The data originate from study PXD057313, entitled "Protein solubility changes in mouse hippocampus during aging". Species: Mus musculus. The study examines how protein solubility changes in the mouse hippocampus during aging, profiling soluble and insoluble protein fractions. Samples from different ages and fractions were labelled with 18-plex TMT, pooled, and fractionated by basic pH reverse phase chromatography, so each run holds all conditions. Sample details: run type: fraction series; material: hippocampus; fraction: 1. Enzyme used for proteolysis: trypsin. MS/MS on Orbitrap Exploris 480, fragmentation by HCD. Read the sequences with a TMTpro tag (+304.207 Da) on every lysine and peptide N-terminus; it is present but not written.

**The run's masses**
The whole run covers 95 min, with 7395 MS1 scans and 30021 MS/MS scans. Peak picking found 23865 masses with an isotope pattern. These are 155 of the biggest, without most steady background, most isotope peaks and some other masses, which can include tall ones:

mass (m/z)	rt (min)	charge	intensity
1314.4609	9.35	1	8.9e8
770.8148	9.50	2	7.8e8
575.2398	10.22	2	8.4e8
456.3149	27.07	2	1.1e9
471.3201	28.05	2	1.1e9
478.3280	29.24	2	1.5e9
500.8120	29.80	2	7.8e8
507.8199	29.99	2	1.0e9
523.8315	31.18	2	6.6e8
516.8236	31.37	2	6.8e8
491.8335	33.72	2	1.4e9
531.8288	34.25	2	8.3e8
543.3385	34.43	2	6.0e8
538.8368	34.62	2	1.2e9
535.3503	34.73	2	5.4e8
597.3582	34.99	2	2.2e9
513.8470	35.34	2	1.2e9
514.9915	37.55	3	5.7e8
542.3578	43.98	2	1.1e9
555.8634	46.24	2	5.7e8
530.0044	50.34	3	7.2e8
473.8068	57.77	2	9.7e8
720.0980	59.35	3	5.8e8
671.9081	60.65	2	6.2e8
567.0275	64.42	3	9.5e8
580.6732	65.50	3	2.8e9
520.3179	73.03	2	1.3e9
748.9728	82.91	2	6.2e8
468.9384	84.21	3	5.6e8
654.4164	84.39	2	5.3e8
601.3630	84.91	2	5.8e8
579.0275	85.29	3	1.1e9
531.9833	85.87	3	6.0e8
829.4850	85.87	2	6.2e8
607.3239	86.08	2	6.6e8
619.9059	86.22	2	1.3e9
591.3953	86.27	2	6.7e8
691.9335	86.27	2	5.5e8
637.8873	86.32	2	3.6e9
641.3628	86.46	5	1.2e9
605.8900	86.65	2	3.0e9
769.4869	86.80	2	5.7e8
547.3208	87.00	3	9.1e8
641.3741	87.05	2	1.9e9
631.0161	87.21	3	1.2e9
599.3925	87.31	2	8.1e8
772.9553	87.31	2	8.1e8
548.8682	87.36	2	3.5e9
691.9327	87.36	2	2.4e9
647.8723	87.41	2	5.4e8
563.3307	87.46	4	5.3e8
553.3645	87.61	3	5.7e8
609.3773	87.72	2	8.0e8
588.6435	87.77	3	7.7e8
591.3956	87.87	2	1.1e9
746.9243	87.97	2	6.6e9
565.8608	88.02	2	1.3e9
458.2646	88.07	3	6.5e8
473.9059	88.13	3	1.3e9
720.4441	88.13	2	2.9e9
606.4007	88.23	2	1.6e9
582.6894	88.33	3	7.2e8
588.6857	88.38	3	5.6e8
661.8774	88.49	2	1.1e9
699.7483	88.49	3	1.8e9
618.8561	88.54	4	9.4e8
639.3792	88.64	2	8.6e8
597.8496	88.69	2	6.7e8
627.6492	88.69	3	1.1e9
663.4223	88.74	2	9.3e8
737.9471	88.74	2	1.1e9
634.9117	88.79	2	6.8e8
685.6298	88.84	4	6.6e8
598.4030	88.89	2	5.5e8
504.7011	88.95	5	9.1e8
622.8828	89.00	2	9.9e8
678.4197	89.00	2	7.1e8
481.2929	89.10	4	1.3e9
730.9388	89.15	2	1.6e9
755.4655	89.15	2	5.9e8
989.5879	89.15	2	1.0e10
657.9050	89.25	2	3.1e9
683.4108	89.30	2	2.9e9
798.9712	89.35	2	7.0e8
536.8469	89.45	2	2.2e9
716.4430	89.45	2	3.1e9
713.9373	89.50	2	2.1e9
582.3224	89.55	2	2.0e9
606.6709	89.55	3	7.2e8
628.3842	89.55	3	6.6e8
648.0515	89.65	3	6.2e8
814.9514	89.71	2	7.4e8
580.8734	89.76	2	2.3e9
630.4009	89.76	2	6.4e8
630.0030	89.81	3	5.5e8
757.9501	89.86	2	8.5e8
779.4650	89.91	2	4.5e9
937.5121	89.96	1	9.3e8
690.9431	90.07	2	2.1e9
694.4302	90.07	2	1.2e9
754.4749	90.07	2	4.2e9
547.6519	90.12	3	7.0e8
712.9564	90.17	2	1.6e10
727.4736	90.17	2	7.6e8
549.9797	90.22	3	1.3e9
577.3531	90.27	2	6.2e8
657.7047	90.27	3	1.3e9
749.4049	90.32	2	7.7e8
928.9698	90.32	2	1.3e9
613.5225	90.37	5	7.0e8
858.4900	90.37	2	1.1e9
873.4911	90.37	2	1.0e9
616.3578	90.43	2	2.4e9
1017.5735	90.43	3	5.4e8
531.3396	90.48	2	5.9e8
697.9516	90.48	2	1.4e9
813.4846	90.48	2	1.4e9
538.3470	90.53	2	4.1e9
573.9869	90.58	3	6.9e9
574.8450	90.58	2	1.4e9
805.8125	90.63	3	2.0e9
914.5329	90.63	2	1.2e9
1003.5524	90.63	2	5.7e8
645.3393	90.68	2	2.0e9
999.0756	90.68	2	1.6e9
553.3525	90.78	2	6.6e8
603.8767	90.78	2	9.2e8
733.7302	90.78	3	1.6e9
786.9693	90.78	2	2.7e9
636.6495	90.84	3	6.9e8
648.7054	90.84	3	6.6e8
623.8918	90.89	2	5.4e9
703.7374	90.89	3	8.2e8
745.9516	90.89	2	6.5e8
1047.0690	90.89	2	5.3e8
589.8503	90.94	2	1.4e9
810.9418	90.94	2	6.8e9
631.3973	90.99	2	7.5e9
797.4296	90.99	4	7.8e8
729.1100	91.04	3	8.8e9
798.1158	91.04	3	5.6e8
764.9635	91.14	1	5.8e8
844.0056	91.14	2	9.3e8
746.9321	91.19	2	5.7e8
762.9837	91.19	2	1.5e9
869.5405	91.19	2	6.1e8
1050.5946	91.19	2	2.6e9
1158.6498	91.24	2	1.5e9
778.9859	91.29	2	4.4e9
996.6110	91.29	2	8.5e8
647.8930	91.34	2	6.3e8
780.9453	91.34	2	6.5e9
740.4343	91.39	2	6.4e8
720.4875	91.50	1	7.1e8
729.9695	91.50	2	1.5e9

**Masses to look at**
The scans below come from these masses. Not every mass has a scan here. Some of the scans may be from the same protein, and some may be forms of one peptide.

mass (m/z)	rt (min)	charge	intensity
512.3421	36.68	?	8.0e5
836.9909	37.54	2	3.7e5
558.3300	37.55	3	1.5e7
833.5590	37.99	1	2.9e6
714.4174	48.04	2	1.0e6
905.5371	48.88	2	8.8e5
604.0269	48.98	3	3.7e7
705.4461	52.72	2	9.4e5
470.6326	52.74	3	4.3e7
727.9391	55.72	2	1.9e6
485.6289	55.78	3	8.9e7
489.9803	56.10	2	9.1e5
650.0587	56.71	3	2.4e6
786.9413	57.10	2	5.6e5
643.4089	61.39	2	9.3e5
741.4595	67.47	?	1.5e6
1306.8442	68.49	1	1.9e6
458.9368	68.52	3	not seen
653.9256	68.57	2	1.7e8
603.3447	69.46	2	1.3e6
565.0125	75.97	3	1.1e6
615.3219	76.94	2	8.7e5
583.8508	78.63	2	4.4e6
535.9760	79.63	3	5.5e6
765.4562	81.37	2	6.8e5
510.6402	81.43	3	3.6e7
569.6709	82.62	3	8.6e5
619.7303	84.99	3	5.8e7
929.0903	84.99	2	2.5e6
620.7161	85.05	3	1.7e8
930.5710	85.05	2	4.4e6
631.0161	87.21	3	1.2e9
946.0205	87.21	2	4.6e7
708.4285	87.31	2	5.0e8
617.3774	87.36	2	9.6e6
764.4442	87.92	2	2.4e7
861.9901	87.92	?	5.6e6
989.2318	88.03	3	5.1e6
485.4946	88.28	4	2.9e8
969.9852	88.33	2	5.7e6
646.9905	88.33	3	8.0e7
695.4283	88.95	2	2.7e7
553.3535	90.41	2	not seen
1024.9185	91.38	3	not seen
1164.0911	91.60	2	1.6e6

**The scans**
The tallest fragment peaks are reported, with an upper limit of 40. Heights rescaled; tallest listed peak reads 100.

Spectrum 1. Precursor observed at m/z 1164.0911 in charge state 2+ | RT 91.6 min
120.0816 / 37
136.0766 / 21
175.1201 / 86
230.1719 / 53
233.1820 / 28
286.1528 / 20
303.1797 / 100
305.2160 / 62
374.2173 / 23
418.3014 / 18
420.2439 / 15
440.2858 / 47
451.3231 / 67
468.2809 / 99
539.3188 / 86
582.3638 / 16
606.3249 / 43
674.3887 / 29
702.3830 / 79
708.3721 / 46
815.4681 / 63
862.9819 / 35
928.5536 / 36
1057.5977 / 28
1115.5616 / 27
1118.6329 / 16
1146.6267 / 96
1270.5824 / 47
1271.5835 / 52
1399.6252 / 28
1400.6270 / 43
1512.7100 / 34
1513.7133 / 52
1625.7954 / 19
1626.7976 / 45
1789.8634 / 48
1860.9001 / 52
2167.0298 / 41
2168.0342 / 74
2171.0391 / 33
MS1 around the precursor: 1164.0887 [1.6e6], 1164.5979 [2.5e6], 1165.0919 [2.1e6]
What each peak is: y2 at 303.1797, b1 at 468.2809, y1 at 175.1201, b2 at 539.3188, b3 at 702.3830, b4 at 815.4681, cleaved tag at 305.2160, y10 isotope at 1271.5835, y12 isotope at 1513.7133, a1 at 440.2858, y10 at 1270.5824, y5 at 708.3721, y11 isotope at 1400.6270, b5 at 928.5536, y12 at 1512.7100, a3 at 674.3887, b6 at 1057.5977, y11 at 1399.6252, imm(Y) at 136.0766, y2-NH3 at 286.1528, y13 at 1625.7954
Proposed peptides: {"YAYLLESTMNEYIEQR": 0.99}
Source protein: Glutamate receptor 1 (Gria1, P23818) (or a close relative)

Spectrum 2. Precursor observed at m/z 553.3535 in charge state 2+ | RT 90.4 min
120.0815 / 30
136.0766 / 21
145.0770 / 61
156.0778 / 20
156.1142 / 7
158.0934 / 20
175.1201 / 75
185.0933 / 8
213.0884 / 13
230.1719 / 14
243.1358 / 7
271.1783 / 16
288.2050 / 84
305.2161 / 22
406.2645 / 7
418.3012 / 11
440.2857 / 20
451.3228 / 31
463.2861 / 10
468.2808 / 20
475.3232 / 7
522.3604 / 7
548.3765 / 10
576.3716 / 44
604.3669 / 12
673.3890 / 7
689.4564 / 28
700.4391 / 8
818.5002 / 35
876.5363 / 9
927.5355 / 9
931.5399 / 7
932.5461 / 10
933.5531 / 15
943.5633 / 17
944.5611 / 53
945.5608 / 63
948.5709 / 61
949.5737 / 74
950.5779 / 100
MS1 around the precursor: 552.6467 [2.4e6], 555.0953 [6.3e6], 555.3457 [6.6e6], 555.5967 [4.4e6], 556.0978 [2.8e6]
What each peak is: y2 at 288.2050, y1 at 175.1201, b3 at 576.3716, b5 at 818.5002, b4 at 689.4564, cleaved tag at 305.2161, y1-NH3 at 158.0934, y2-NH3 at 271.1783, b2 at 463.2861, a3 at 548.3765, y6 at 700.4391, b1 at 406.2645
Proposed peptides: {"TGLLELR": 0.99}
Source protein: Alpha-1-syntrophin (Snta1, Q61234)

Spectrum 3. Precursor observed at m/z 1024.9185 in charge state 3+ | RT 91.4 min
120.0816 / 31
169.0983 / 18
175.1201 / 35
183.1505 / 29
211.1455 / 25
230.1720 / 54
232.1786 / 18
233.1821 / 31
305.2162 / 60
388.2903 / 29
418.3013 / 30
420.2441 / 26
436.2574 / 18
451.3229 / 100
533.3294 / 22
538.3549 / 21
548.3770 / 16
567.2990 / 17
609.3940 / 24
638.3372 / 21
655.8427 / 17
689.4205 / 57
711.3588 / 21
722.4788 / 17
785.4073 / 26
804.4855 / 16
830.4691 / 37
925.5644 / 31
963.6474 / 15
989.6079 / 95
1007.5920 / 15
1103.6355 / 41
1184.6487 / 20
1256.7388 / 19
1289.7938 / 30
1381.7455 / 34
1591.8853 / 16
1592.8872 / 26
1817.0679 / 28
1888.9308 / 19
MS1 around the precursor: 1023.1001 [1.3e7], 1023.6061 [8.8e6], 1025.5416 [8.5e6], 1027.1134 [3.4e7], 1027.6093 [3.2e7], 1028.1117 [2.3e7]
What each peak is: cleaved tag at 305.2162, b8 at 1103.6355, y8 at 830.4691, y1 at 175.1201, y13 at 1381.7455, b1 at 418.3013, y15 isotope at 1592.8872, b5 at 804.4855, y15 at 1591.8853
Proposed peptides: {"LLEGSLGEPAPLPLPTPQQPPAGVPHR": 0.90}
Source protein: Protein bassoon (Bsn, O88737)

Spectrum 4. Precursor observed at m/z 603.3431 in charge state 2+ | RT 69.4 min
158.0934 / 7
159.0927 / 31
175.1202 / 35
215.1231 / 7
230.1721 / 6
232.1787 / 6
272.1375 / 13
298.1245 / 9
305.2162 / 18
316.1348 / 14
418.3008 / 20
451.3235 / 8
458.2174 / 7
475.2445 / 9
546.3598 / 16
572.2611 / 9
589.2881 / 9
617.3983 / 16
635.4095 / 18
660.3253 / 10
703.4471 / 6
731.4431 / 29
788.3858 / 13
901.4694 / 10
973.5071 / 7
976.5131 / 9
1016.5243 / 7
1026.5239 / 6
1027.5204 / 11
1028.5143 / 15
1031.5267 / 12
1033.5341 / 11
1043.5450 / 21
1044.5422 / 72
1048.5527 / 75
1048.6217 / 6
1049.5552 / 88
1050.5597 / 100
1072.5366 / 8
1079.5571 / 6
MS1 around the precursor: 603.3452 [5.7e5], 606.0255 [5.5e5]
What each peak is: y1 at 175.1202, imm(W) at 159.0927, b4 at 731.4431, b1 at 418.3008, cleaved tag at 305.2162, b2 at 546.3598, b3 at 617.3983, y2-NH3 at 272.1375, y6 at 788.3858, y5 at 660.3253, y4 at 589.2881, y3 at 475.2445, y4-NH3 at 572.2611, y1-NH3 at 158.0934, y3-NH3 at 458.2174, a4 at 703.4471
Proposed peptides: {"LQANWNR": 0.99}
Source protein: Spartin (Spart, Q8R1X6)

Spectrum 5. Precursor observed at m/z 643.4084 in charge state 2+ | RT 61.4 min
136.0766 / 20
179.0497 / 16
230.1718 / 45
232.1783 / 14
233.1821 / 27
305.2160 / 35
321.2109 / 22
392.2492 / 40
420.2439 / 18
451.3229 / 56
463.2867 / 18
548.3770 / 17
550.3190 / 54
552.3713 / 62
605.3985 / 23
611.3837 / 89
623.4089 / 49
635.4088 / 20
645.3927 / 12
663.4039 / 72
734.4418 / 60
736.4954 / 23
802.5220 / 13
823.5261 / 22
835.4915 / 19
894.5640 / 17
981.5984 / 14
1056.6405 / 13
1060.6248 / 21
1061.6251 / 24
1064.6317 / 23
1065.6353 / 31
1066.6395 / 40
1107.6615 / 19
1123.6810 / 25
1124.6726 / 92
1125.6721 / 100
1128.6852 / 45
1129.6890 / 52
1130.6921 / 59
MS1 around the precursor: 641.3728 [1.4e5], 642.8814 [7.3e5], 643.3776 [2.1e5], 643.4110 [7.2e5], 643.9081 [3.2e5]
What each peak is: b4 at 663.4039, y2 at 552.3713, b5 at 734.4418, y1 at 451.3229, b3 at 550.3190, y3 at 623.4089, b1 at 392.2492, cleaved tag at 305.2160, y4 at 736.4954, y3-H2O at 605.3985, y5 at 823.5261, a4 at 635.4088, b6 at 835.4915, b2 at 463.2867, y6 at 894.5640, b4-H2O at 645.3927
Proposed peptides: {"SASLATK": 0.99}
Source protein: Golgin subfamily A member 7B (GOLGA7B, Q9D428)

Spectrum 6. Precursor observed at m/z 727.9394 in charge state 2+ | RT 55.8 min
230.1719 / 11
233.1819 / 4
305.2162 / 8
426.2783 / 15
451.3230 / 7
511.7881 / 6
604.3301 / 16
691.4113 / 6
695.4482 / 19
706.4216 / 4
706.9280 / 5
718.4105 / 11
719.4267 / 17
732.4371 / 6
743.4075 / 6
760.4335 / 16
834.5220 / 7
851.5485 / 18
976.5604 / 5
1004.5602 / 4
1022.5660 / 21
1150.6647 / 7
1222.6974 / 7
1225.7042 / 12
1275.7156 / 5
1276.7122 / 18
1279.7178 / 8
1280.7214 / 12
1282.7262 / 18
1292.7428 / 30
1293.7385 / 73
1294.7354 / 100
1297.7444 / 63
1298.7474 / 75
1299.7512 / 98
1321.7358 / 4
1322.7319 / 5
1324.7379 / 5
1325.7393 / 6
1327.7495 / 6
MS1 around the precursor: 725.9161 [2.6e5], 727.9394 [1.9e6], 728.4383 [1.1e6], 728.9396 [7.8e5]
What each peak is: y3 at 695.4482, y4 at 851.5485, precursor-NH3^2+ at 719.4267, b4 at 760.4335, b3 at 604.3301, y4^2+ at 426.2783, cleaved tag at 305.2162, y4-NH3 at 834.5220, y1 at 451.3230, b4-NH3 at 743.4075, a4 at 732.4371, a6 at 976.5604, b6 at 1004.5602
Proposed peptides: {"PSDRPFK": 0.90}
Source protein: Microtubule-associated protein 1 light chain 3 alpha (Map1lc3a, Q91VR7)

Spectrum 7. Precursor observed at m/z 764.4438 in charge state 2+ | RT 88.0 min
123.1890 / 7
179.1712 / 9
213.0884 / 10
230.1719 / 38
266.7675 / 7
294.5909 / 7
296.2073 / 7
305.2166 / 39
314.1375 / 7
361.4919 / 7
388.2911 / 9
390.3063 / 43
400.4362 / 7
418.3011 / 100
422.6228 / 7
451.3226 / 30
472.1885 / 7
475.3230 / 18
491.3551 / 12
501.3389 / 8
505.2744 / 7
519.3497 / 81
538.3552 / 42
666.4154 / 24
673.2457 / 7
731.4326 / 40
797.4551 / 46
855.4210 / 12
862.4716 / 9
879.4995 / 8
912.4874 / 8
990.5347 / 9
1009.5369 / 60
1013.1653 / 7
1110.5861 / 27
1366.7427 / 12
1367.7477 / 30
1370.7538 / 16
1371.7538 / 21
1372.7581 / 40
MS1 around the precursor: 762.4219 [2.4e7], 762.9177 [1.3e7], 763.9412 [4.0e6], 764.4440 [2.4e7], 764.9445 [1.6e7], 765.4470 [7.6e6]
What each peak is: b1 at 418.3011, b2 at 519.3497, y6 at 1009.5369, y4 at 797.4551, a1 at 390.3063, y2 at 538.3552, b4 at 731.4326, cleaved tag at 305.2166, y1 at 451.3226, y7 at 1110.5861, y3 at 666.4154, a2 at 491.3551, internal-PD at 213.0884, b5 at 862.4716, b6 at 990.5347, y5 at 912.4874, b2-H2O at 501.3389, y6^2+ at 505.2744, internal-PDMQ at 472.1885, internal-TPD at 314.1375
Proposed peptides: {"LTPDMQSK": 0.99}
Source protein: VIP36-like protein (Lman2l, P59481)

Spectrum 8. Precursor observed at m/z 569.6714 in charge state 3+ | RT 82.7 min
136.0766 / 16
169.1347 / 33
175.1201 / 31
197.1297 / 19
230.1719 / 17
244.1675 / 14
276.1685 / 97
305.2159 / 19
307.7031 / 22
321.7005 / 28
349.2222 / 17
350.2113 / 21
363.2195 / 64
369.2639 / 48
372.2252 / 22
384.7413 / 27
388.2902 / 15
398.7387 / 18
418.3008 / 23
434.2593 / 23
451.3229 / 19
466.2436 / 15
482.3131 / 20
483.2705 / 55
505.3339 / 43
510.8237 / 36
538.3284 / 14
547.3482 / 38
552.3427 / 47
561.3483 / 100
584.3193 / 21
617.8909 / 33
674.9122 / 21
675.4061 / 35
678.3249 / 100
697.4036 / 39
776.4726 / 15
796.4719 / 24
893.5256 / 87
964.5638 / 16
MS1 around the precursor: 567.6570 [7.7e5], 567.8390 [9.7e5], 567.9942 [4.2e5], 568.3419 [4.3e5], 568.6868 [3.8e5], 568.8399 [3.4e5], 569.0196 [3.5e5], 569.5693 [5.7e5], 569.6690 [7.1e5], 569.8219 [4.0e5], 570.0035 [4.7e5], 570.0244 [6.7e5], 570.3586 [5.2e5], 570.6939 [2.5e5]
What each peak is: y9 at 893.5256, b4-H2O^2+ at 363.2195, y5 at 483.2705, b2 at 505.3339, y7 at 697.4036, y1 at 175.1201, b3^2+ at 321.7005, y8 at 796.4719, b1 at 418.3008, b4^2+ at 372.2252, y6 at 584.3193, cleaved tag at 305.2159, y8^2+ at 398.7387, y10 at 964.5638, y5-NH3 at 466.2436
Proposed peptides: {"LSHTAPVLTPGPGR": 0.99}
Source protein: Ciliary microtubule associated protein 1B (Cimap1b, Q5M8M2)

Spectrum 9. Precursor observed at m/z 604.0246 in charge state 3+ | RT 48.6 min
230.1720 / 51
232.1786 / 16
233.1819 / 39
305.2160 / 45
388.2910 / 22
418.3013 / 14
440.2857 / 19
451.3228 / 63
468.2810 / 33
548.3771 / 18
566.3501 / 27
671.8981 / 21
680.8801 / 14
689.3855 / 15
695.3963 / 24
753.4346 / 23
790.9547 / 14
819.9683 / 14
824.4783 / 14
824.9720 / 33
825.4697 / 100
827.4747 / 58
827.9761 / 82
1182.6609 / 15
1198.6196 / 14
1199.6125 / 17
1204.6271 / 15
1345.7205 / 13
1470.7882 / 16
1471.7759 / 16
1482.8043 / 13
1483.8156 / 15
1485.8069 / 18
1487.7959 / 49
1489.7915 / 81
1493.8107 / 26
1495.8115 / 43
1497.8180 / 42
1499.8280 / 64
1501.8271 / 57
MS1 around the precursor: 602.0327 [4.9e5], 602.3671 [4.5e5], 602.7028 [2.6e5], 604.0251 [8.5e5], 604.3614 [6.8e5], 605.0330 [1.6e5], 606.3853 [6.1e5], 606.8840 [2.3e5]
What each peak is: y1 at 451.3228, cleaved tag at 305.2160, b1 at 468.2810, y2 at 566.3501, y3 at 695.3963, y6^2+ at 671.8981, a1 at 440.2857
Proposed peptides: {"YSQKEDK": 0.90}
Source protein: Tropomyosin 3, gamma (Tpm3, D3Z6I8) (or a close relative)

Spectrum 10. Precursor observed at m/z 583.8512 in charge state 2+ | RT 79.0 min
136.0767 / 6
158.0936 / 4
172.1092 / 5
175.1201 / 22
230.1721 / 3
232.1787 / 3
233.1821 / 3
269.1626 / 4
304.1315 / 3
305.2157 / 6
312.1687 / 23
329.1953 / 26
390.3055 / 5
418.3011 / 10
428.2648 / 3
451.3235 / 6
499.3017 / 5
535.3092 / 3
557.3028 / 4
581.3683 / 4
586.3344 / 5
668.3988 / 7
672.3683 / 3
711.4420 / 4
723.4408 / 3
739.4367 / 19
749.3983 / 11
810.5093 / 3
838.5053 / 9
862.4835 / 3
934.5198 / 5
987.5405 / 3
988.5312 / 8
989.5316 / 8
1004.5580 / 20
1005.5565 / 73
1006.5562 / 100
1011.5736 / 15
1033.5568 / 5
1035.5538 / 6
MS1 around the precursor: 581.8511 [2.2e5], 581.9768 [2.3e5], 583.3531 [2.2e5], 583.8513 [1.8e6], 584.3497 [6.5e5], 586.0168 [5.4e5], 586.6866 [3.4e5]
What each peak is: y3 at 329.1953, y3-NH3 at 312.1687, y1 at 175.1201, b4 at 739.4367, y7 at 749.3983, b1 at 418.3011, b5 at 838.5053, b3 at 668.3988, cleaved tag at 305.2157, imm(Y) at 136.0767, y5 at 499.3017, a1 at 390.3055, y6 at 586.3344, y1-NH3 at 158.0936, a4 at 711.4420, b2 at 581.3683, y4 at 428.2648, a5 at 810.5093
Proposed peptides: {"LYSAVPGR": 0.99}
Source protein: SH3 and multiple ankyrin repeat domains protein 1 (Shank1, D3YZU1) (or a close relative)

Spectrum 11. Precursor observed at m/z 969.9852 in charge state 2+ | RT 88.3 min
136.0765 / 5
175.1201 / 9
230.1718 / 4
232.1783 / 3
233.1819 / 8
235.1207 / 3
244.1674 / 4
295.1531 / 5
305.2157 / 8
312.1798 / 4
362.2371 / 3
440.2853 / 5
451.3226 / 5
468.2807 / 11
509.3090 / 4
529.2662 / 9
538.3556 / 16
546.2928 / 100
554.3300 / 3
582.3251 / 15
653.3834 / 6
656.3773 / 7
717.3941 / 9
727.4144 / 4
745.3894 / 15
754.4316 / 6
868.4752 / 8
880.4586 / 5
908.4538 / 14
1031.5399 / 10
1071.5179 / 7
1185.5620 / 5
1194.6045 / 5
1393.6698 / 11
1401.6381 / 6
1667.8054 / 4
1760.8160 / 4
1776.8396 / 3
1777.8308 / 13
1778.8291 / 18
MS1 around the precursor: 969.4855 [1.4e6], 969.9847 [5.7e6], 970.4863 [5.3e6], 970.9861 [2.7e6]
What each peak is: y4 at 546.2928, b10 at 1393.6698, y1 at 175.1201, y4-NH3 at 529.2662, cleaved tag at 305.2157, b3 at 656.3773, y2-NH3 at 295.1531, b4 at 727.4144, b2 at 509.3090, y2 at 312.1798, b1 at 362.2371, internal-PH at 235.1207
Proposed peptides: {"GFFATESSFDPHHR": 0.99}
Source protein: SH3 and multiple ankyrin repeat domains protein 1 (Shank1, D3YZU1)
Likely interfering peptide: YNYYYNTDSK (2+, m/z 970.00): y1 at 451.3226, y2 at 538.3556, b2 at 582.3251, y3 at 653.3834, b3 at 745.3894, y4 at 754.4316, y5 at 868.4752, b4 at 908.4538, y6 at 1031.5399, b5 at 1071.5179, b6 at 1185.5620, y7 at 1194.6045, b8 at 1401.6381

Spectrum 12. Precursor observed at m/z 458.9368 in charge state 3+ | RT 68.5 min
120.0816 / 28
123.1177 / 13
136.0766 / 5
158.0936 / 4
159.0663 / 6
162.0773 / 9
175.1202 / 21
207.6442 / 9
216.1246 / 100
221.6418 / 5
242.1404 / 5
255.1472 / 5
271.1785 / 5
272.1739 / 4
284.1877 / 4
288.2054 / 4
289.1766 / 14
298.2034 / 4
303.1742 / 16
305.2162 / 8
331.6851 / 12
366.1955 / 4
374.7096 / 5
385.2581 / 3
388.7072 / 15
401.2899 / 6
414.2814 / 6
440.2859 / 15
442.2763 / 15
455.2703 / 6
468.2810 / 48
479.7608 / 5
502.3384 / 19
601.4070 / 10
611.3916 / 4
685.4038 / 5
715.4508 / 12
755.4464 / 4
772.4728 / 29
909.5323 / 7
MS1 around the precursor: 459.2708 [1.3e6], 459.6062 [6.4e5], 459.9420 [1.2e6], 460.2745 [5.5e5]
What each peak is: imm(F) at 120.0816, y1 at 175.1202, b1 at 442.2763, cleaved tag at 305.2162, a1 at 414.2814, b1^2+ at 221.6418, y6 at 685.4038, y2-NH3 at 255.1472, y2 at 272.1739, y1-NH3 at 158.0936, y3 at 385.2581
Proposed peptides: {"HFTSNVLPR": 0.99}
Source protein: 1,4-alpha-glucan-branching enzyme (Gbe1, Q9D6Y9)

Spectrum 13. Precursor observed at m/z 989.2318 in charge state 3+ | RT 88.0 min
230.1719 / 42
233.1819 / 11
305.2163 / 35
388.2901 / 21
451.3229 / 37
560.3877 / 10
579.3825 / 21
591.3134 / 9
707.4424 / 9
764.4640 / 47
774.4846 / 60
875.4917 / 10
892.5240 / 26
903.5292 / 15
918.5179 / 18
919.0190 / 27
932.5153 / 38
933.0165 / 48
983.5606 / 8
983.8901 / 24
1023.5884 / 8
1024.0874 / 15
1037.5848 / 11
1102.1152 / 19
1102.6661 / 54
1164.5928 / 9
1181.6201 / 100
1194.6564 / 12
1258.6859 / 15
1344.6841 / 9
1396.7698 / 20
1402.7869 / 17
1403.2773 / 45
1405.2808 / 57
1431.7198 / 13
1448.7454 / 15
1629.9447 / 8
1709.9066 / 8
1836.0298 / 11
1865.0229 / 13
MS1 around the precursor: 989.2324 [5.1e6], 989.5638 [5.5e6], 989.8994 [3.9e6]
What each peak is: b7 at 1181.6201, b4 at 774.4846, y7 at 1102.6661, b10^2+ isotope at 933.0165, y4 at 764.4640, b10^2+ at 932.5153, y1 at 451.3229, cleaved tag at 305.2163, y5 at 892.5240, precursor-NH3^3+ isotope at 983.8901, y2 at 579.3825, b5 at 903.5292, b9 at 1431.7198, y15-H2O^2+ at 1194.6564, b12^2+ at 1037.5848, y5-NH3 at 875.4917, b2 at 560.3877, y3 at 707.4424, b8 at 1344.6841, b7-NH3 at 1164.5928, b7^2+ at 591.3134, precursor-NH3^3+ at 983.5606
Proposed peptides: {"VRVDEYDYSKPIQGQQK": 0.99}
Source protein: Succinate dehydrogenase [ubiquinone] flavoprotein subunit, mitochondrial (Sdha, Q8K2B3)

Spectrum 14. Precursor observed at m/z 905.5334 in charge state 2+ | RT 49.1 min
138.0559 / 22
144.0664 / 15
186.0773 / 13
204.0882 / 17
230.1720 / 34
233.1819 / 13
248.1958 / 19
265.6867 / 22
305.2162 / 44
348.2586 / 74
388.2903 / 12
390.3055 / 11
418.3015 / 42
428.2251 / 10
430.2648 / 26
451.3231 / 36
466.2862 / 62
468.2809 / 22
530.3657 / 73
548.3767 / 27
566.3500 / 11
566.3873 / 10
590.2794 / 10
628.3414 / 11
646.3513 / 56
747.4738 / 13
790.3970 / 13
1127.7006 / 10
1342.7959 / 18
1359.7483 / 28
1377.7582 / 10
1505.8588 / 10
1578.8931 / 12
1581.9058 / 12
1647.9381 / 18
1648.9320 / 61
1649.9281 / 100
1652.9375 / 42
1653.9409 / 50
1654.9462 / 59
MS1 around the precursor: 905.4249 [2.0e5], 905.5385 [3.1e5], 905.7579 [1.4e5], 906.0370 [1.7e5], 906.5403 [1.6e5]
The same neutral mass as scan 9, at another charge. The peaks in common include that scan's b1, y1 and y2.
What each peak is: cleaved tag at 305.2162, y1 at 451.3231, b6 at 1359.7483, b1 at 468.2809, y6 at 1342.7959, y2 at 566.3500, y4 at 1127.7006
Proposed peptides: {"YSQKEDK": 0.90}
Source protein: Tropomyosin 3, gamma (Tpm3, D3Z6I8) (or a close relative)

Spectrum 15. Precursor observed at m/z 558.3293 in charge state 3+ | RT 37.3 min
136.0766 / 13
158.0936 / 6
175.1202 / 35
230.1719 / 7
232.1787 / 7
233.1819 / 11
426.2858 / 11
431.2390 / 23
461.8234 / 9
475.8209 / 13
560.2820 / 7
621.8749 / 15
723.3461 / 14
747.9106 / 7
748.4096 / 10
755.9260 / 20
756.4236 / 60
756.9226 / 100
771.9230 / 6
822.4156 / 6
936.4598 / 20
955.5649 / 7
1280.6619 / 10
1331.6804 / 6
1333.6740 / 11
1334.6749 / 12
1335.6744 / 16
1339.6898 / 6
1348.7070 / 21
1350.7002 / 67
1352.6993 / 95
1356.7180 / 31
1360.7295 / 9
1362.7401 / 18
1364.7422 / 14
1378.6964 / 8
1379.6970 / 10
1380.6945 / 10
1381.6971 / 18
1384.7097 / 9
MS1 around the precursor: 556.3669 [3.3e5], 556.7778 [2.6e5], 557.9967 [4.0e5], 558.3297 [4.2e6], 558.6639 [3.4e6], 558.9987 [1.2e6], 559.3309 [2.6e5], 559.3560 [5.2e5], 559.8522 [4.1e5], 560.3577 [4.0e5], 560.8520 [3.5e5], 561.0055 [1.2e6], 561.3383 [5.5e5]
What each peak is: y1 at 175.1202, y3 at 431.2390, y7 at 936.4598, b5^2+ at 621.8749, y5 at 723.3461, imm(Y) at 136.0766, b3^2+ at 475.8209, b2^2+ at 426.2858, y4 at 560.2820, y6 at 822.4156, y1-NH3 at 158.0936
Proposed peptides: {"KNVYEQQR": 0.99}
Source protein: Protein bassoon (Bsn, O88737)

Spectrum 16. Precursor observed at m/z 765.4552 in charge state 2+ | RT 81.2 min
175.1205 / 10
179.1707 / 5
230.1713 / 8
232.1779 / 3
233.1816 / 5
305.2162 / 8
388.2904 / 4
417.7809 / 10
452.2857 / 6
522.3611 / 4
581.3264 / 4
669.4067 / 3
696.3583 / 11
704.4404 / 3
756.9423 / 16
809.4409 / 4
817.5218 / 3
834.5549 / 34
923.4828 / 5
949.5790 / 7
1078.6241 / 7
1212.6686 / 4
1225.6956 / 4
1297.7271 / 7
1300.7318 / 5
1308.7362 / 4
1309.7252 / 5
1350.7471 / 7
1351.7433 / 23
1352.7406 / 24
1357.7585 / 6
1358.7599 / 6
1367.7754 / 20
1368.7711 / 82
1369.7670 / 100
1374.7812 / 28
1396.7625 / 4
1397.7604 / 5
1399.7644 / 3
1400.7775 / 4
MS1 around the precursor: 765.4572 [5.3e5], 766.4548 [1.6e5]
What each peak is: y4 at 834.5549, precursor-NH3^2+ at 756.9423, b3 at 696.3583, y4^2+ at 417.7809, y1 at 175.1205, cleaved tag at 305.2162, y6 at 1078.6241, y5 at 949.5790, b1 at 452.2857, b5 at 923.4828, b2 at 581.3264, b4 at 809.4409, y3-NH3 at 704.4404, y4-NH3 at 817.5218
Proposed peptides: {"FEDLNKR": 0.99}
Source protein: Guanine nucleotide-binding protein G(i) subunit alpha-2 (Gnai2, P08752) (or a close relative)

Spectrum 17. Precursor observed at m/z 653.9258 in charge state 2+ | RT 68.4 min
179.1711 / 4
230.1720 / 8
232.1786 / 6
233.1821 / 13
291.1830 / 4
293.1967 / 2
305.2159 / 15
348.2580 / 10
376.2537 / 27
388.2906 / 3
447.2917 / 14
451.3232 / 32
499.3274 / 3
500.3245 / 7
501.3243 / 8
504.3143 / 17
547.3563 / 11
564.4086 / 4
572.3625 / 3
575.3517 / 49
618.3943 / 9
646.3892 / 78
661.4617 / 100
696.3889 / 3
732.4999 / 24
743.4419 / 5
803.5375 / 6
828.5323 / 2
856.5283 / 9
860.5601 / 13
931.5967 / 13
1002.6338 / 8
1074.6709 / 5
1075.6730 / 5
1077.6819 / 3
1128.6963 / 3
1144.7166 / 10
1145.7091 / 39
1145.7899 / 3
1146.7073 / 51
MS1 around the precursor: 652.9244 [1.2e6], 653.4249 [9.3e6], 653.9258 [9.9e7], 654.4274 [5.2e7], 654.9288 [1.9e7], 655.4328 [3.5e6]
What each peak is: y3 at 661.4617, b5 at 646.3892, b4 at 575.3517, y1 at 451.3232, b1 at 376.2537, y4 at 732.4999, b3 at 504.3143, cleaved tag at 305.2159, b2 at 447.2917, y7 at 931.5967, y6 at 860.5601, a4 at 547.3563, a1 at 348.2580, a5 at 618.3943, b7 at 856.5283, y5 at 803.5375, b6 at 743.4419, y2 at 564.4086, a7 at 828.5323
Proposed peptides: {"AAGAAPLK": 0.99}
Source protein: Protein bassoon (Bsn, O88737)

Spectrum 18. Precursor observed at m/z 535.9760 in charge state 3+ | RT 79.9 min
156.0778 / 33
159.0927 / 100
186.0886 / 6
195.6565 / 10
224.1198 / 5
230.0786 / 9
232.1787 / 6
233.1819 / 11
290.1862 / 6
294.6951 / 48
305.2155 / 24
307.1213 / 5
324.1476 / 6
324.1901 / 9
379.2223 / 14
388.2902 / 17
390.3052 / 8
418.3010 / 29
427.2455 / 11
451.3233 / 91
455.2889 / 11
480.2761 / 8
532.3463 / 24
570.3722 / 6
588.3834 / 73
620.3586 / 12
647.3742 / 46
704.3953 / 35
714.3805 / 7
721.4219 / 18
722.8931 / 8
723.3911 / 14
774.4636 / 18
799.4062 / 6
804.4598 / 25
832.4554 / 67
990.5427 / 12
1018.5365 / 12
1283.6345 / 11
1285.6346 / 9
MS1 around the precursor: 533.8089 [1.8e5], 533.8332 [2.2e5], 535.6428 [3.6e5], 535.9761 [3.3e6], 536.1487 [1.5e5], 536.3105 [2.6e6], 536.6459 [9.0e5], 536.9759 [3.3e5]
What each peak is: imm(W) at 159.0927, y1 at 451.3233, y2 at 588.3834, b5 at 832.4554, y2^2+ at 294.6951, b3 at 647.3742, b4 at 704.3953, b1 at 418.3010, a5 at 804.4598, b2 at 532.3463, cleaved tag at 305.2155, y3 at 774.4636, y3-NH3^2+ at 379.2223, a6 at 990.5427, b6 at 1018.5365, internal-ND at 230.0786, a1 at 390.3052, y5^2+ at 480.2761, internal-WH at 324.1476, y2-H2O at 570.3722, internal-GQ at 186.0886
Proposed peptides: {"INDGQWHK": 0.99}
Source protein: Laminin subunit alpha-2 (Lama2, Q60675)

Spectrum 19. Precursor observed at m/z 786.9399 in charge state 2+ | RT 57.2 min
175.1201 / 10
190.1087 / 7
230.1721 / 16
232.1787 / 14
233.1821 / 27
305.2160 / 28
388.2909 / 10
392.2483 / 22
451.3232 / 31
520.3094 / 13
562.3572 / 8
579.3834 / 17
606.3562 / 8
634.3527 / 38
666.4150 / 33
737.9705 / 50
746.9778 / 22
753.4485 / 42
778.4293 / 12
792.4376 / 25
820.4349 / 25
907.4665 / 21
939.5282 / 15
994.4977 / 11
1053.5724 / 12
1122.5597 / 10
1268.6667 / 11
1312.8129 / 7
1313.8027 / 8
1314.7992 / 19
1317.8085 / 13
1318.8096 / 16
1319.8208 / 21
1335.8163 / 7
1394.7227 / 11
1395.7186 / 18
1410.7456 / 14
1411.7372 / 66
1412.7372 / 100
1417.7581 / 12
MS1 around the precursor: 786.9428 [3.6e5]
What each peak is: y4 at 753.4485, b3 at 634.3527, y3 at 666.4150, y1 at 451.3232, cleaved tag at 305.2160, b4 at 820.4349, a4 at 792.4376, b1 at 392.2483, b5 at 907.4665, y2 at 579.3834, y5 at 939.5282, b2 at 520.3094, precursor-NH3^2+ at 778.4293, y6 at 1053.5724, b6 at 994.4977, b7 at 1122.5597, y2-NH3 at 562.3572, a3 at 606.3562
Proposed peptides: {"SQNWSSQK": 0.99}
Source protein: PHD finger protein 14 (Phf14, Q9D4H9)

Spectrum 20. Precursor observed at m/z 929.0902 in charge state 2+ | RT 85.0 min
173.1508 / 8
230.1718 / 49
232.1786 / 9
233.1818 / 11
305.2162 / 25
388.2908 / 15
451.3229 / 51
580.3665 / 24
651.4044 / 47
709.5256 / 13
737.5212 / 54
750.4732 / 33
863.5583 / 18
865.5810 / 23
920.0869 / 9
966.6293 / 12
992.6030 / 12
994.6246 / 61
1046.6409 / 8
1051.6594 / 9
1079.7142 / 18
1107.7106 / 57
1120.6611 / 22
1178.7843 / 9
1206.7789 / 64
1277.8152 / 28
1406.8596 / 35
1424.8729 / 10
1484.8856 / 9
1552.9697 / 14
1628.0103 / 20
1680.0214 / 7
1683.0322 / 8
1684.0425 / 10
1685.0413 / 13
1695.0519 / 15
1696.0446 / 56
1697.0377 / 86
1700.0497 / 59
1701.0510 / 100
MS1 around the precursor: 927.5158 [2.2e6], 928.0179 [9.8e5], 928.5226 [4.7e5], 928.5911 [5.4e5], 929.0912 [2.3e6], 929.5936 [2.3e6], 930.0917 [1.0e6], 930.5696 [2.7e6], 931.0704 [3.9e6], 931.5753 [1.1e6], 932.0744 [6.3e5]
What each peak is: b5 at 1206.7789, b3 at 994.6246, b4 at 1107.7106, b1 at 737.5212, y1 at 451.3229, y3 at 651.4044, b7 at 1406.8596, y4 at 750.4732, b6 at 1277.8152, cleaved tag at 305.2162, y2 at 580.3665, b2 at 865.5810, y7 at 1120.6611, y5 at 863.5583, a4 at 1079.7142, a1 at 709.5256, a3 at 966.6293, y6 at 992.6030, precursor-H2O^2+ at 920.0869, a5 at 1178.7843
Proposed peptides: {"KQEIVAEK": 0.99}
Source protein: Coronin-1C (Coro1c, Q9WUM4)

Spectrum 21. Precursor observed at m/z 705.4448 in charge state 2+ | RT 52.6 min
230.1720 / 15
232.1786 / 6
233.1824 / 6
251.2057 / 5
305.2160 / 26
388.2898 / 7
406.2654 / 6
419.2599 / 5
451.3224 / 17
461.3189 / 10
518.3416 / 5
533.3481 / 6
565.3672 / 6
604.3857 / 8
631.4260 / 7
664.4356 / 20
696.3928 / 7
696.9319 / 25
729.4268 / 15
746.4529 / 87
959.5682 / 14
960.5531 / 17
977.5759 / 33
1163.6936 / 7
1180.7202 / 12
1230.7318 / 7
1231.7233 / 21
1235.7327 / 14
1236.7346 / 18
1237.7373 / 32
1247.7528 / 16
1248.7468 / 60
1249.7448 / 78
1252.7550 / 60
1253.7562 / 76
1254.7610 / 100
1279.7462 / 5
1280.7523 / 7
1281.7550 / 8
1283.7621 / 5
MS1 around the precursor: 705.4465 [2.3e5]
What each peak is: b4 at 746.4529, cleaved tag at 305.2160, precursor-NH3^2+ at 696.9319, y3 at 664.4356, y1 at 451.3224, b4-NH3 at 729.4268, b6 at 959.5682, b1 at 461.3189, b3 at 631.4260, y2 at 565.3672, b2 at 518.3416
Proposed peptides: {"RGLDVNK": 0.99}
Source protein: Coronin-1C (Coro1c, Q9WUM4)

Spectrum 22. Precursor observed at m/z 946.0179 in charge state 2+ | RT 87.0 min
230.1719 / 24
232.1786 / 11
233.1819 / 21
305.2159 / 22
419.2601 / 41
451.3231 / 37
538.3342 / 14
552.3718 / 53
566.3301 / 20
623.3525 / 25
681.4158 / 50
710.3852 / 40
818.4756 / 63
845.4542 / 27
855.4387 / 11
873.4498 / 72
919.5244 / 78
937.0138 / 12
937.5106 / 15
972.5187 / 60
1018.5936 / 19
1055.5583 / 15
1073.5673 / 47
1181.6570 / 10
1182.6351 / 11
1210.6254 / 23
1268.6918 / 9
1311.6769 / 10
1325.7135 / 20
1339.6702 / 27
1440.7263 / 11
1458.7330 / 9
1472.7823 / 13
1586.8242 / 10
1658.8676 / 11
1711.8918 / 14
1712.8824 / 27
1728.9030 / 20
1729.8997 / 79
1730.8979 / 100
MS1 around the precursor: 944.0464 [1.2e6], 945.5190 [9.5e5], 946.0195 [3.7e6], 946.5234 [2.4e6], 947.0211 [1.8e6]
What each peak is: y5 at 919.5244, b5 at 873.4498, y4 at 818.4756, b6 at 972.5187, y2 at 552.3718, y3 at 681.4158, b7 at 1073.5673, b1 at 419.2601, b4 at 710.3852, y1 at 451.3231, b9 at 1339.6702, a5 at 845.4542, b3 at 623.3525, b8 at 1210.6254, cleaved tag at 305.2159, b2 at 566.3301, y9 at 1325.7135, y6 at 1018.5936, precursor-NH3^2+ at 937.5106, b7-H2O at 1055.5583, a2 at 538.3342, y10 at 1472.7823, precursor-H2O^2+ at 937.0138, b5-H2O at 855.4387, b10 at 1440.7263, a8 at 1182.6351, y7 at 1181.6570, a9 at 1311.6769, y8 at 1268.6918
Proposed peptides: {"NFGSYVTHETK": 0.99}
Source protein: Dynein light chain 1, cytoplasmic (Dynll1, P63168) (or a close relative)

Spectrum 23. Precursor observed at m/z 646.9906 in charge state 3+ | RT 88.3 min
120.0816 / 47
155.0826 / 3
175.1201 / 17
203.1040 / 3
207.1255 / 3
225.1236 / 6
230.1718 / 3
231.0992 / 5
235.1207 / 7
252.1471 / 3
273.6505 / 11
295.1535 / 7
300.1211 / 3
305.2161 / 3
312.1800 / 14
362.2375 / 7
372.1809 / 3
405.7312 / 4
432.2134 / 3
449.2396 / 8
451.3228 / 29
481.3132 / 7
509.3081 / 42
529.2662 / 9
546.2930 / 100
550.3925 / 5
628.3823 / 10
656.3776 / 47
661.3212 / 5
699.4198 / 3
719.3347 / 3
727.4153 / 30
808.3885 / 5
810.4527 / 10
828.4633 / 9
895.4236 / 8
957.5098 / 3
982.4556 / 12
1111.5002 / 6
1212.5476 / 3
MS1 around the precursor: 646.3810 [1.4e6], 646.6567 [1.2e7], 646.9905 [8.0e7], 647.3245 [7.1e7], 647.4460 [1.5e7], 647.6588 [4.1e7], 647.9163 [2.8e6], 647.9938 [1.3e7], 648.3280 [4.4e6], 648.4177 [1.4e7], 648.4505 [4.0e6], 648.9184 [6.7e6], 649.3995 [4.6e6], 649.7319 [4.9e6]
Same neutral mass as scan 11, in a different charge state and at about the same time. Recurring here: scan 11's b1, b2, b3, b4, y1, y2 and y4.
What each peak is: y4 at 546.2930, imm(F) at 120.0816, b3 at 656.3776, b2 at 509.3081, b4 at 727.4153, y1 at 175.1201, y2 at 312.1800, y8 at 982.4556, y4^2+ at 273.6505, b5-H2O at 810.4527, a3 at 628.3823, b5 at 828.4633, y4-NH3 at 529.2662, y7 at 895.4236, y3 at 449.2396, a2 at 481.3132, internal-PH at 235.1207, b1 at 362.2375, y2-NH3 at 295.1535, y3^2+ at 225.1236, y9 at 1111.5002, y5 at 661.3212, internal-TE at 231.0992, y6 at 808.3885, a4 at 699.4198, cleaved tag at 305.2161, internal-TE-CO at 203.1040, internal-PH-CO at 207.1255, y10 at 1212.5476, b6 at 957.5098, internal-PHH at 372.1809, y3-NH3 at 432.2134
Proposed peptides: {"GFFATESSFDPHHR": 0.99}
Source protein: SH3 and multiple ankyrin repeat domains protein 1 (Shank1, D3YZU1)

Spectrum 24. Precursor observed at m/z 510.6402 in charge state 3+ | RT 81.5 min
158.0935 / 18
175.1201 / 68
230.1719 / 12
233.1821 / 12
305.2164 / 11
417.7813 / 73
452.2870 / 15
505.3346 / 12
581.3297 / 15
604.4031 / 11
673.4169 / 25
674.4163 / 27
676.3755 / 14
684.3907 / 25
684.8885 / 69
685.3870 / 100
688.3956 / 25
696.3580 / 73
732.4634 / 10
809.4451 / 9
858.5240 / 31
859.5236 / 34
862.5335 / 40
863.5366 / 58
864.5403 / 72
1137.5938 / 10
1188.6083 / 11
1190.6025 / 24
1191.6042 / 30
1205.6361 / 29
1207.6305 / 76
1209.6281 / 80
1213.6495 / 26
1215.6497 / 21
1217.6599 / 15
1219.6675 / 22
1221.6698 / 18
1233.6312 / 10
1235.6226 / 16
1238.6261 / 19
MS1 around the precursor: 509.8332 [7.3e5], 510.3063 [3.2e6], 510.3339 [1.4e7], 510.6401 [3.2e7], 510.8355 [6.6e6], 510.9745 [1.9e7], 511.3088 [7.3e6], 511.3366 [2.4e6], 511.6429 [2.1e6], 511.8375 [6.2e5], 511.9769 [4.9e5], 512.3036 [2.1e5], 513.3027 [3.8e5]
The same neutral mass as scan 16, in a different charge state and at about the same time. The peaks in common include that scan's b1, b2, b3, b4, y1 and y4^2+.
What each peak is: y4^2+ at 417.7813, b3 at 696.3580, y1 at 175.1201, y1-NH3 at 158.0935, b1 at 452.2870, b2 at 581.3297, cleaved tag at 305.2164, b4 at 809.4451
Proposed peptides: {"FEDLNKR": 0.98}
Source protein: Guanine nucleotide-binding protein G(i) subunit alpha-2 (Gnai2, P08752) (or a close relative)

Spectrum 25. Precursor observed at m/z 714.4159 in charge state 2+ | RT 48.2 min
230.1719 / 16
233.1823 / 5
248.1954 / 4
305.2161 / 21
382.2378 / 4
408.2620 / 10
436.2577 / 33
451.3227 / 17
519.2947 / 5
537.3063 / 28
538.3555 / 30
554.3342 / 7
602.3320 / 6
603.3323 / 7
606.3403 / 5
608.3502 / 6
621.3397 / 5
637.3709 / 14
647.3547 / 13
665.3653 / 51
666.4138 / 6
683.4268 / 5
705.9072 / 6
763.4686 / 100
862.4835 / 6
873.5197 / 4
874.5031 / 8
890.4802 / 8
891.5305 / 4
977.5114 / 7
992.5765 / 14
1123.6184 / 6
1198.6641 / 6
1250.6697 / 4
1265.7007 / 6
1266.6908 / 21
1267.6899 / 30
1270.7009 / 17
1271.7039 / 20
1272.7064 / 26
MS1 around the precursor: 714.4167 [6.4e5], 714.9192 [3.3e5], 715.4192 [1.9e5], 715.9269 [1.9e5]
What each peak is: y4 at 763.4686, b3 at 665.3653, b1 at 436.2577, y2 at 538.3555, b2 at 537.3063, cleaved tag at 305.2161, y1 at 451.3227, a3 at 637.3709, y6 at 992.5765, b3-H2O at 647.3547, a1 at 408.2620, b5 at 890.4802, y5-NH3 at 874.5031, b6 at 977.5114, precursor-NH3^2+ at 705.9072, y3 at 666.4138, a5 at 862.4835, b2-H2O at 519.2947, y5 at 891.5305, y4^2+ at 382.2378, y5-H2O at 873.5197
Proposed peptides: {"MTQPQSK": 0.99}
Source protein: NF-kappa-B inhibitor-interacting Ras-like protein 2 (Nkiras2, Q9CR56)

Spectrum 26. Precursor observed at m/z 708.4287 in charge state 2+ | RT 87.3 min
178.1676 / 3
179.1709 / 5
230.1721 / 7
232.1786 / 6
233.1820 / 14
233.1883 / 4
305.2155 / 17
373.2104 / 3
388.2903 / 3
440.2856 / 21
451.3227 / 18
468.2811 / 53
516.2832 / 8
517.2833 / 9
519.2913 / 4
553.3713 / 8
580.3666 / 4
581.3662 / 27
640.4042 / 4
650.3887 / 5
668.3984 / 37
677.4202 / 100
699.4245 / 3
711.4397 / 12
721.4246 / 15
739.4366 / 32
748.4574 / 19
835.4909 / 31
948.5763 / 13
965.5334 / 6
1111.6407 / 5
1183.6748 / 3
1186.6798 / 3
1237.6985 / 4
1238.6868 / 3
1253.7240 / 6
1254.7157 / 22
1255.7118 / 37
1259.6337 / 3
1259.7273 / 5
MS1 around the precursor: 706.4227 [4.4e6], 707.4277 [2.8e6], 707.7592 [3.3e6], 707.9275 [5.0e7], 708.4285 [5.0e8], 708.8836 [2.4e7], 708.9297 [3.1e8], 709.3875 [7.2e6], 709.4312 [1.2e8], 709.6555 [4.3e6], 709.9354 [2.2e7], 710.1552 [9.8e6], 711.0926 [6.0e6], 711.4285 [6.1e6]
What each peak is: y3 at 677.4202, b1 at 468.2811, b3 at 668.3984, b4 at 739.4366, y5 at 835.4909, b2 at 581.3662, a1 at 440.2856, y4 at 748.4574, y1 at 451.3227, cleaved tag at 305.2155, b4-H2O at 721.4246, y6 at 948.5763, a4 at 711.4397, a2 at 553.3713, b6 at 965.5334, b3-H2O at 650.3887, a3 at 640.4042, y2 at 580.3666, precursor-H2O^2+ at 699.4245
Proposed peptides: {"YISAPEK": 0.99}
Source protein: Protein bassoon (Bsn, O88737)

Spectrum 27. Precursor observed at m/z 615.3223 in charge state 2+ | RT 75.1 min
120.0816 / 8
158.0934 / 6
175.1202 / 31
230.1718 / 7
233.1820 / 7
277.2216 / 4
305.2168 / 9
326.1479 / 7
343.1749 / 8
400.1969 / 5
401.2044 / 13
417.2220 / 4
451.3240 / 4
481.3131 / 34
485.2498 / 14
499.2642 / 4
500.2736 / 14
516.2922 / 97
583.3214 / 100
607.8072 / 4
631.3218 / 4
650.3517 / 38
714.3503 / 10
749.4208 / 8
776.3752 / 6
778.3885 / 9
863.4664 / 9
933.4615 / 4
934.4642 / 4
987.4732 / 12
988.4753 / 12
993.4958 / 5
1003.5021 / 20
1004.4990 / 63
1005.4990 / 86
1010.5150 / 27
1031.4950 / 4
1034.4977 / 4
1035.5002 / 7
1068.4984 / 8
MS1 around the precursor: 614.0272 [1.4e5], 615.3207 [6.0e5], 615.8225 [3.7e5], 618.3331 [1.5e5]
What each peak is: precursor-CH4SO^2+ at 583.3214, y5 at 516.2922, b3-CH4SO at 650.3517, y1 at 175.1202, b3 at 714.3503, b6-CH4SO at 863.4664, cleaved tag at 305.2168, y7 at 778.3885, imm(F) at 120.0816, b4-CH4SO at 749.4208, y3-NH3 at 343.1749, y1-NH3 at 158.0934, y4-NH3 at 400.1969, y4 at 417.2220, y6 at 631.3218, y5-NH3 at 499.2642
Proposed peptides: {"M[Oxidation]FDVGGQR": 0.99}
Source protein: Guanine nucleotide-binding protein G(i) subunit alpha-2 (Gnai2, P08752) (or a close relative)

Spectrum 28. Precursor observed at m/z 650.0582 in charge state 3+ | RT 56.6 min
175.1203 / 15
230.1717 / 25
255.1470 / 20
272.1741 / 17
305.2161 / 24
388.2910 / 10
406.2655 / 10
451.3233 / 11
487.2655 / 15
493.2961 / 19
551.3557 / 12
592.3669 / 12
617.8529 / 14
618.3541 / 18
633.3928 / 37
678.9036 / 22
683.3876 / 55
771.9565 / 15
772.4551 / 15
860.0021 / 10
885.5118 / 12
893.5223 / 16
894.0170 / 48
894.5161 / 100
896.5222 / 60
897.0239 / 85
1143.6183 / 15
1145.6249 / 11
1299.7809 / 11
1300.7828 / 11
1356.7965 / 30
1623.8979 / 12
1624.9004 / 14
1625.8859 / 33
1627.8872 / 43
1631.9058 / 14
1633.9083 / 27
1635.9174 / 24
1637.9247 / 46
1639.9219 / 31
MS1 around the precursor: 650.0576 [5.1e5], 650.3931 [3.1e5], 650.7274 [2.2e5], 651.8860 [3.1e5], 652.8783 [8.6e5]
What each peak is: y6 at 683.3876, b7^2+ at 633.3928, y10 at 1356.7965, cleaved tag at 305.2161, y10^2+ at 678.9036, y2-NH3 at 255.1470, b2 at 493.2961, y2 at 272.1741, y12^2+ isotope at 772.4551, y1 at 175.1203, y4 at 487.2655, y12^2+ at 771.9565, b3 at 592.3669, y9 isotope at 1300.7828, y9 at 1299.7809, b1 at 406.2655
Proposed peptides: {"TSVGPSKPVSQPR": 0.99}
Source protein: Spindlin-1 (Spin1, Q61142)

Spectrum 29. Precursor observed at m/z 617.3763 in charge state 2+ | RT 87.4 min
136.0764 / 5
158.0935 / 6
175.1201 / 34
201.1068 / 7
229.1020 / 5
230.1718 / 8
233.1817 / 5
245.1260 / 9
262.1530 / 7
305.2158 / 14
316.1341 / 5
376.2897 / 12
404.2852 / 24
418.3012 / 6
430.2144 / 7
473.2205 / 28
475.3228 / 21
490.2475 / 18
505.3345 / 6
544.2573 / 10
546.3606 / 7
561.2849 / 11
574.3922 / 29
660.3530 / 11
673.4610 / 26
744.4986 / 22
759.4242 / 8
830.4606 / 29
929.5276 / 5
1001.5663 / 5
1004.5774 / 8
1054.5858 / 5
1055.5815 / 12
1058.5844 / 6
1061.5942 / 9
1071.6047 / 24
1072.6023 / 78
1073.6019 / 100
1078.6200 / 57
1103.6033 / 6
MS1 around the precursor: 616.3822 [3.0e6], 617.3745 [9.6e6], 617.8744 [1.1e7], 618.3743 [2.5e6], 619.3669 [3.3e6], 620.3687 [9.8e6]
What each peak is: y1 at 175.1201, y8 at 830.4606, b3 at 574.3922, y4-NH3 at 473.2205, b4 at 673.4610, b1 at 404.2852, b5 at 744.4986, b2 at 475.3228, y4 at 490.2475, cleaved tag at 305.2158, a1 at 376.2897, y5 at 561.2849, y6 at 660.3530, y5-NH3 at 544.2573, y2-NH3 at 245.1260, y7 at 759.4242, y2 at 262.1530, internal-PM-CO at 201.1068, y1-NH3 at 158.0935, internal-PM at 229.1020, internal-PMS at 316.1341
Proposed peptides: {"VAVVAPMSR": 0.99}
Source protein: CRK SH3-binding GNRP (Rapgef1, Q3UHC1)

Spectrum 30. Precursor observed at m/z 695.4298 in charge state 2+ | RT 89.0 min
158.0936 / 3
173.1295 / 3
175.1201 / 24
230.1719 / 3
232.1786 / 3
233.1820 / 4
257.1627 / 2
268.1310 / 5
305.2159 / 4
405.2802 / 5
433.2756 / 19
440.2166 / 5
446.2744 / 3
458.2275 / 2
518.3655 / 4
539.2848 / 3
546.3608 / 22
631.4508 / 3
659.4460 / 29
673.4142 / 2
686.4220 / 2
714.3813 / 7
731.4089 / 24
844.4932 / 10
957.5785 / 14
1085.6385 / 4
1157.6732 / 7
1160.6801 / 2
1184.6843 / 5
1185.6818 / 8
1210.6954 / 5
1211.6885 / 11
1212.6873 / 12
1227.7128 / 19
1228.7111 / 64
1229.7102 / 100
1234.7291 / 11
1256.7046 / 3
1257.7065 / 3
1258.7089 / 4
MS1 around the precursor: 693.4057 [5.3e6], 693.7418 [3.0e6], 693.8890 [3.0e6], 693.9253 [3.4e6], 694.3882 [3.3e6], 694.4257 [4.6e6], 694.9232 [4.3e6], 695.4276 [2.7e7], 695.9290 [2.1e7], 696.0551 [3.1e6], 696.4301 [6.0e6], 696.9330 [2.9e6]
What each peak is: b3 at 659.4460, y7 at 731.4089, y1 at 175.1201, b2 at 546.3608, b1 at 433.2756, y9 at 957.5785, y8 at 844.4932, y7-NH3 at 714.3813, a1 at 405.2802, cleaved tag at 305.2159, a2 at 518.3655, a3 at 631.4508, y1-NH3 at 158.0936, y4 at 446.2744, internal-PSTAT at 458.2275, precursor-H2O^2+ at 686.4220, y2-NH3 at 257.1627
Proposed peptides: {"QLLPSTATVR": 0.99}
Source protein: Protein bassoon (Bsn, O88737)

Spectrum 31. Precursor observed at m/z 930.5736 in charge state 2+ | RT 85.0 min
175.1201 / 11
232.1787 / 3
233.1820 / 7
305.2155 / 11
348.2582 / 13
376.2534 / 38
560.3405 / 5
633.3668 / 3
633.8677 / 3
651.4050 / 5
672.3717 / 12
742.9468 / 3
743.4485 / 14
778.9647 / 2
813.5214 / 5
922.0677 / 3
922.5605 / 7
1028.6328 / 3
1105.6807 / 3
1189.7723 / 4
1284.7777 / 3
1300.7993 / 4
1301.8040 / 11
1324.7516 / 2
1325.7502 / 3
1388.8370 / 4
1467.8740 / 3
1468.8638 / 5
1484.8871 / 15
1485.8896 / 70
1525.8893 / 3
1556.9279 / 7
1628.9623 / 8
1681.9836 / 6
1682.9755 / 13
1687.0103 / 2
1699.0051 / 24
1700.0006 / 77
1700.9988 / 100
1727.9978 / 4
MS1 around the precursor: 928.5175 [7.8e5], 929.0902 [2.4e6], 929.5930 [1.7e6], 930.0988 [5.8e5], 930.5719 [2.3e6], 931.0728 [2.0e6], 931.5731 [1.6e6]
What each peak is: b1 at 376.2534, y11 at 1484.8871, a1 at 348.2582, y6 at 672.3717, y1 at 175.1201, cleaved tag at 305.2155, internal-PSPVK at 813.5214, b3 at 560.3405, y9 at 1300.7993, y11^2+ at 742.9468
Proposed peptides: {"APSPVKPASLER": 0.90}
Source protein: SH3 and multiple ankyrin repeat domains protein 3 (Shank3, Q4ACU6)

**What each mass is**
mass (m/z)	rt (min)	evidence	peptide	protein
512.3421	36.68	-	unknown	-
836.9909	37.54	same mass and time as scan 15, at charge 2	KNVYEQQR	Bsn
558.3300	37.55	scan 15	KNVYEQQR	Bsn
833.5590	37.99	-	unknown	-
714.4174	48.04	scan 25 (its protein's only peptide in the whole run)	MTQPQSK	Nkiras2 (rests on one peptide)
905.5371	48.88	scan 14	YSQKEDK	Tpm3 (or a close relative)
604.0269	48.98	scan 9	YSQKEDK	Tpm3 (or a close relative)
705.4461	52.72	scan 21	RGLDVNK	Coro1c
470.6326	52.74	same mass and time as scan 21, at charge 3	RGLDVNK	Coro1c
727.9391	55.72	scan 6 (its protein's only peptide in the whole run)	PSDRPFK	Map1lc3a (rests on one peptide)
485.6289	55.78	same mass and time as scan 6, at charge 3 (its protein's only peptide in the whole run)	PSDRPFK	Map1lc3a (rests on one peptide)
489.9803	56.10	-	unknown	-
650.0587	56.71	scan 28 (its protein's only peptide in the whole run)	TSVGPSKPVSQPR	Spin1 (rests on one peptide)
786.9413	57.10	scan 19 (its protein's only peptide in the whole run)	SQNWSSQK	Phf14 (rests on one peptide)
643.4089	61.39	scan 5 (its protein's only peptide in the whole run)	SASLATK	GOLGA7B (rests on one peptide)
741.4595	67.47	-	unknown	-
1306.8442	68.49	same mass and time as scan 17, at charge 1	AAGAAPLK	Bsn
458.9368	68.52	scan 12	HFTSNVLPR	Gbe1
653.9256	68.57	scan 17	AAGAAPLK	Bsn
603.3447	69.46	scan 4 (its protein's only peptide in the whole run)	LQANWNR	Spart (rests on one peptide)
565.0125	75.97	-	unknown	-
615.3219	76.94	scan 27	M[Oxidation]FDVGGQR	Gnai2 (or a close relative)
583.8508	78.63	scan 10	LYSAVPGR	Shank1 (or a close relative)
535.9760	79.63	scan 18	INDGQWHK	Lama2
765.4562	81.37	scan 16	FEDLNKR	Gnai2 (or a close relative)
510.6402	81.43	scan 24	FEDLNKR	Gnai2 (or a close relative)
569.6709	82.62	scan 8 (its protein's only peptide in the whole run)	LSHTAPVLTPGPGR	Cimap1b (rests on one peptide)
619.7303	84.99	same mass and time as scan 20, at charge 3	KQEIVAEK	Coro1c
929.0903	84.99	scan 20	KQEIVAEK	Coro1c
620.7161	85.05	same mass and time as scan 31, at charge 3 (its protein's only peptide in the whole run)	APSPVKPASLER	Shank3 (rests on one peptide)
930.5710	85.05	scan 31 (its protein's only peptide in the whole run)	APSPVKPASLER	Shank3 (rests on one peptide)
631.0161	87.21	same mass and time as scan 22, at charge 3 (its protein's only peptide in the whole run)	NFGSYVTHETK	Dynll1 (or a close relative) (rests on one peptide)
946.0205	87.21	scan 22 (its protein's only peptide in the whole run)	NFGSYVTHETK	Dynll1 (or a close relative) (rests on one peptide)
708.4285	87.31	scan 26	YISAPEK	Bsn
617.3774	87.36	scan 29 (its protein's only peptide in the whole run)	VAVVAPMSR	Rapgef1 (rests on one peptide)
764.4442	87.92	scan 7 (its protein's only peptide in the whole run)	LTPDMQSK	Lman2l (rests on one peptide)
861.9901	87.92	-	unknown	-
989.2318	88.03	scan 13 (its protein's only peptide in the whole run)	VRVDEYDYSKPIQGQQK	Sdha (rests on one peptide)
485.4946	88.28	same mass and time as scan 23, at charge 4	GFFATESSFDPHHR	Shank1
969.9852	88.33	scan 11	GFFATESSFDPHHR	Shank1
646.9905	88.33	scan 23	GFFATESSFDPHHR	Shank1
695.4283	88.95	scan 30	QLLPSTATVR	Bsn
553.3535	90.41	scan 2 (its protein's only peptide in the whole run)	TGLLELR	Snta1 (rests on one peptide)
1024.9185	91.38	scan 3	LLEGSLGEPAPLPLPTPQQPPAGVPHR	Bsn
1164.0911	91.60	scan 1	YAYLLESTMNEYIEQR	Gria1 (or a close relative)

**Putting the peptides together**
- Scans 3, 15, 17, 26 and 30: 5 peptides of Protein bassoon (Bsn, O88737). These scans cover residues 519-553, 2184-2193, 2712-2718 and 3423-3430 of its 3942 residues.
- Scans 10, 11 and 23: 2 peptides of SH3 and multiple ankyrin repeat domains protein 1 (Shank1, D3YZU1). These scans cover residues 550-557 and 862-875 of its 2167 residues. 1 of the peptides could also come from a close relative.
- Scans 16, 24 and 27: 2 peptides of Guanine nucleotide-binding protein G(i) subunit alpha-2 (Gnai2, P08752). These scans cover residues 199-206 and 308-314 of its 355 residues. Each could also come from a close relative.
- Scans 20 and 21: 2 peptides of Coronin-1C (Coro1c, Q9WUM4). These scans cover residues 205-212 and 323-329 of its 474 residues.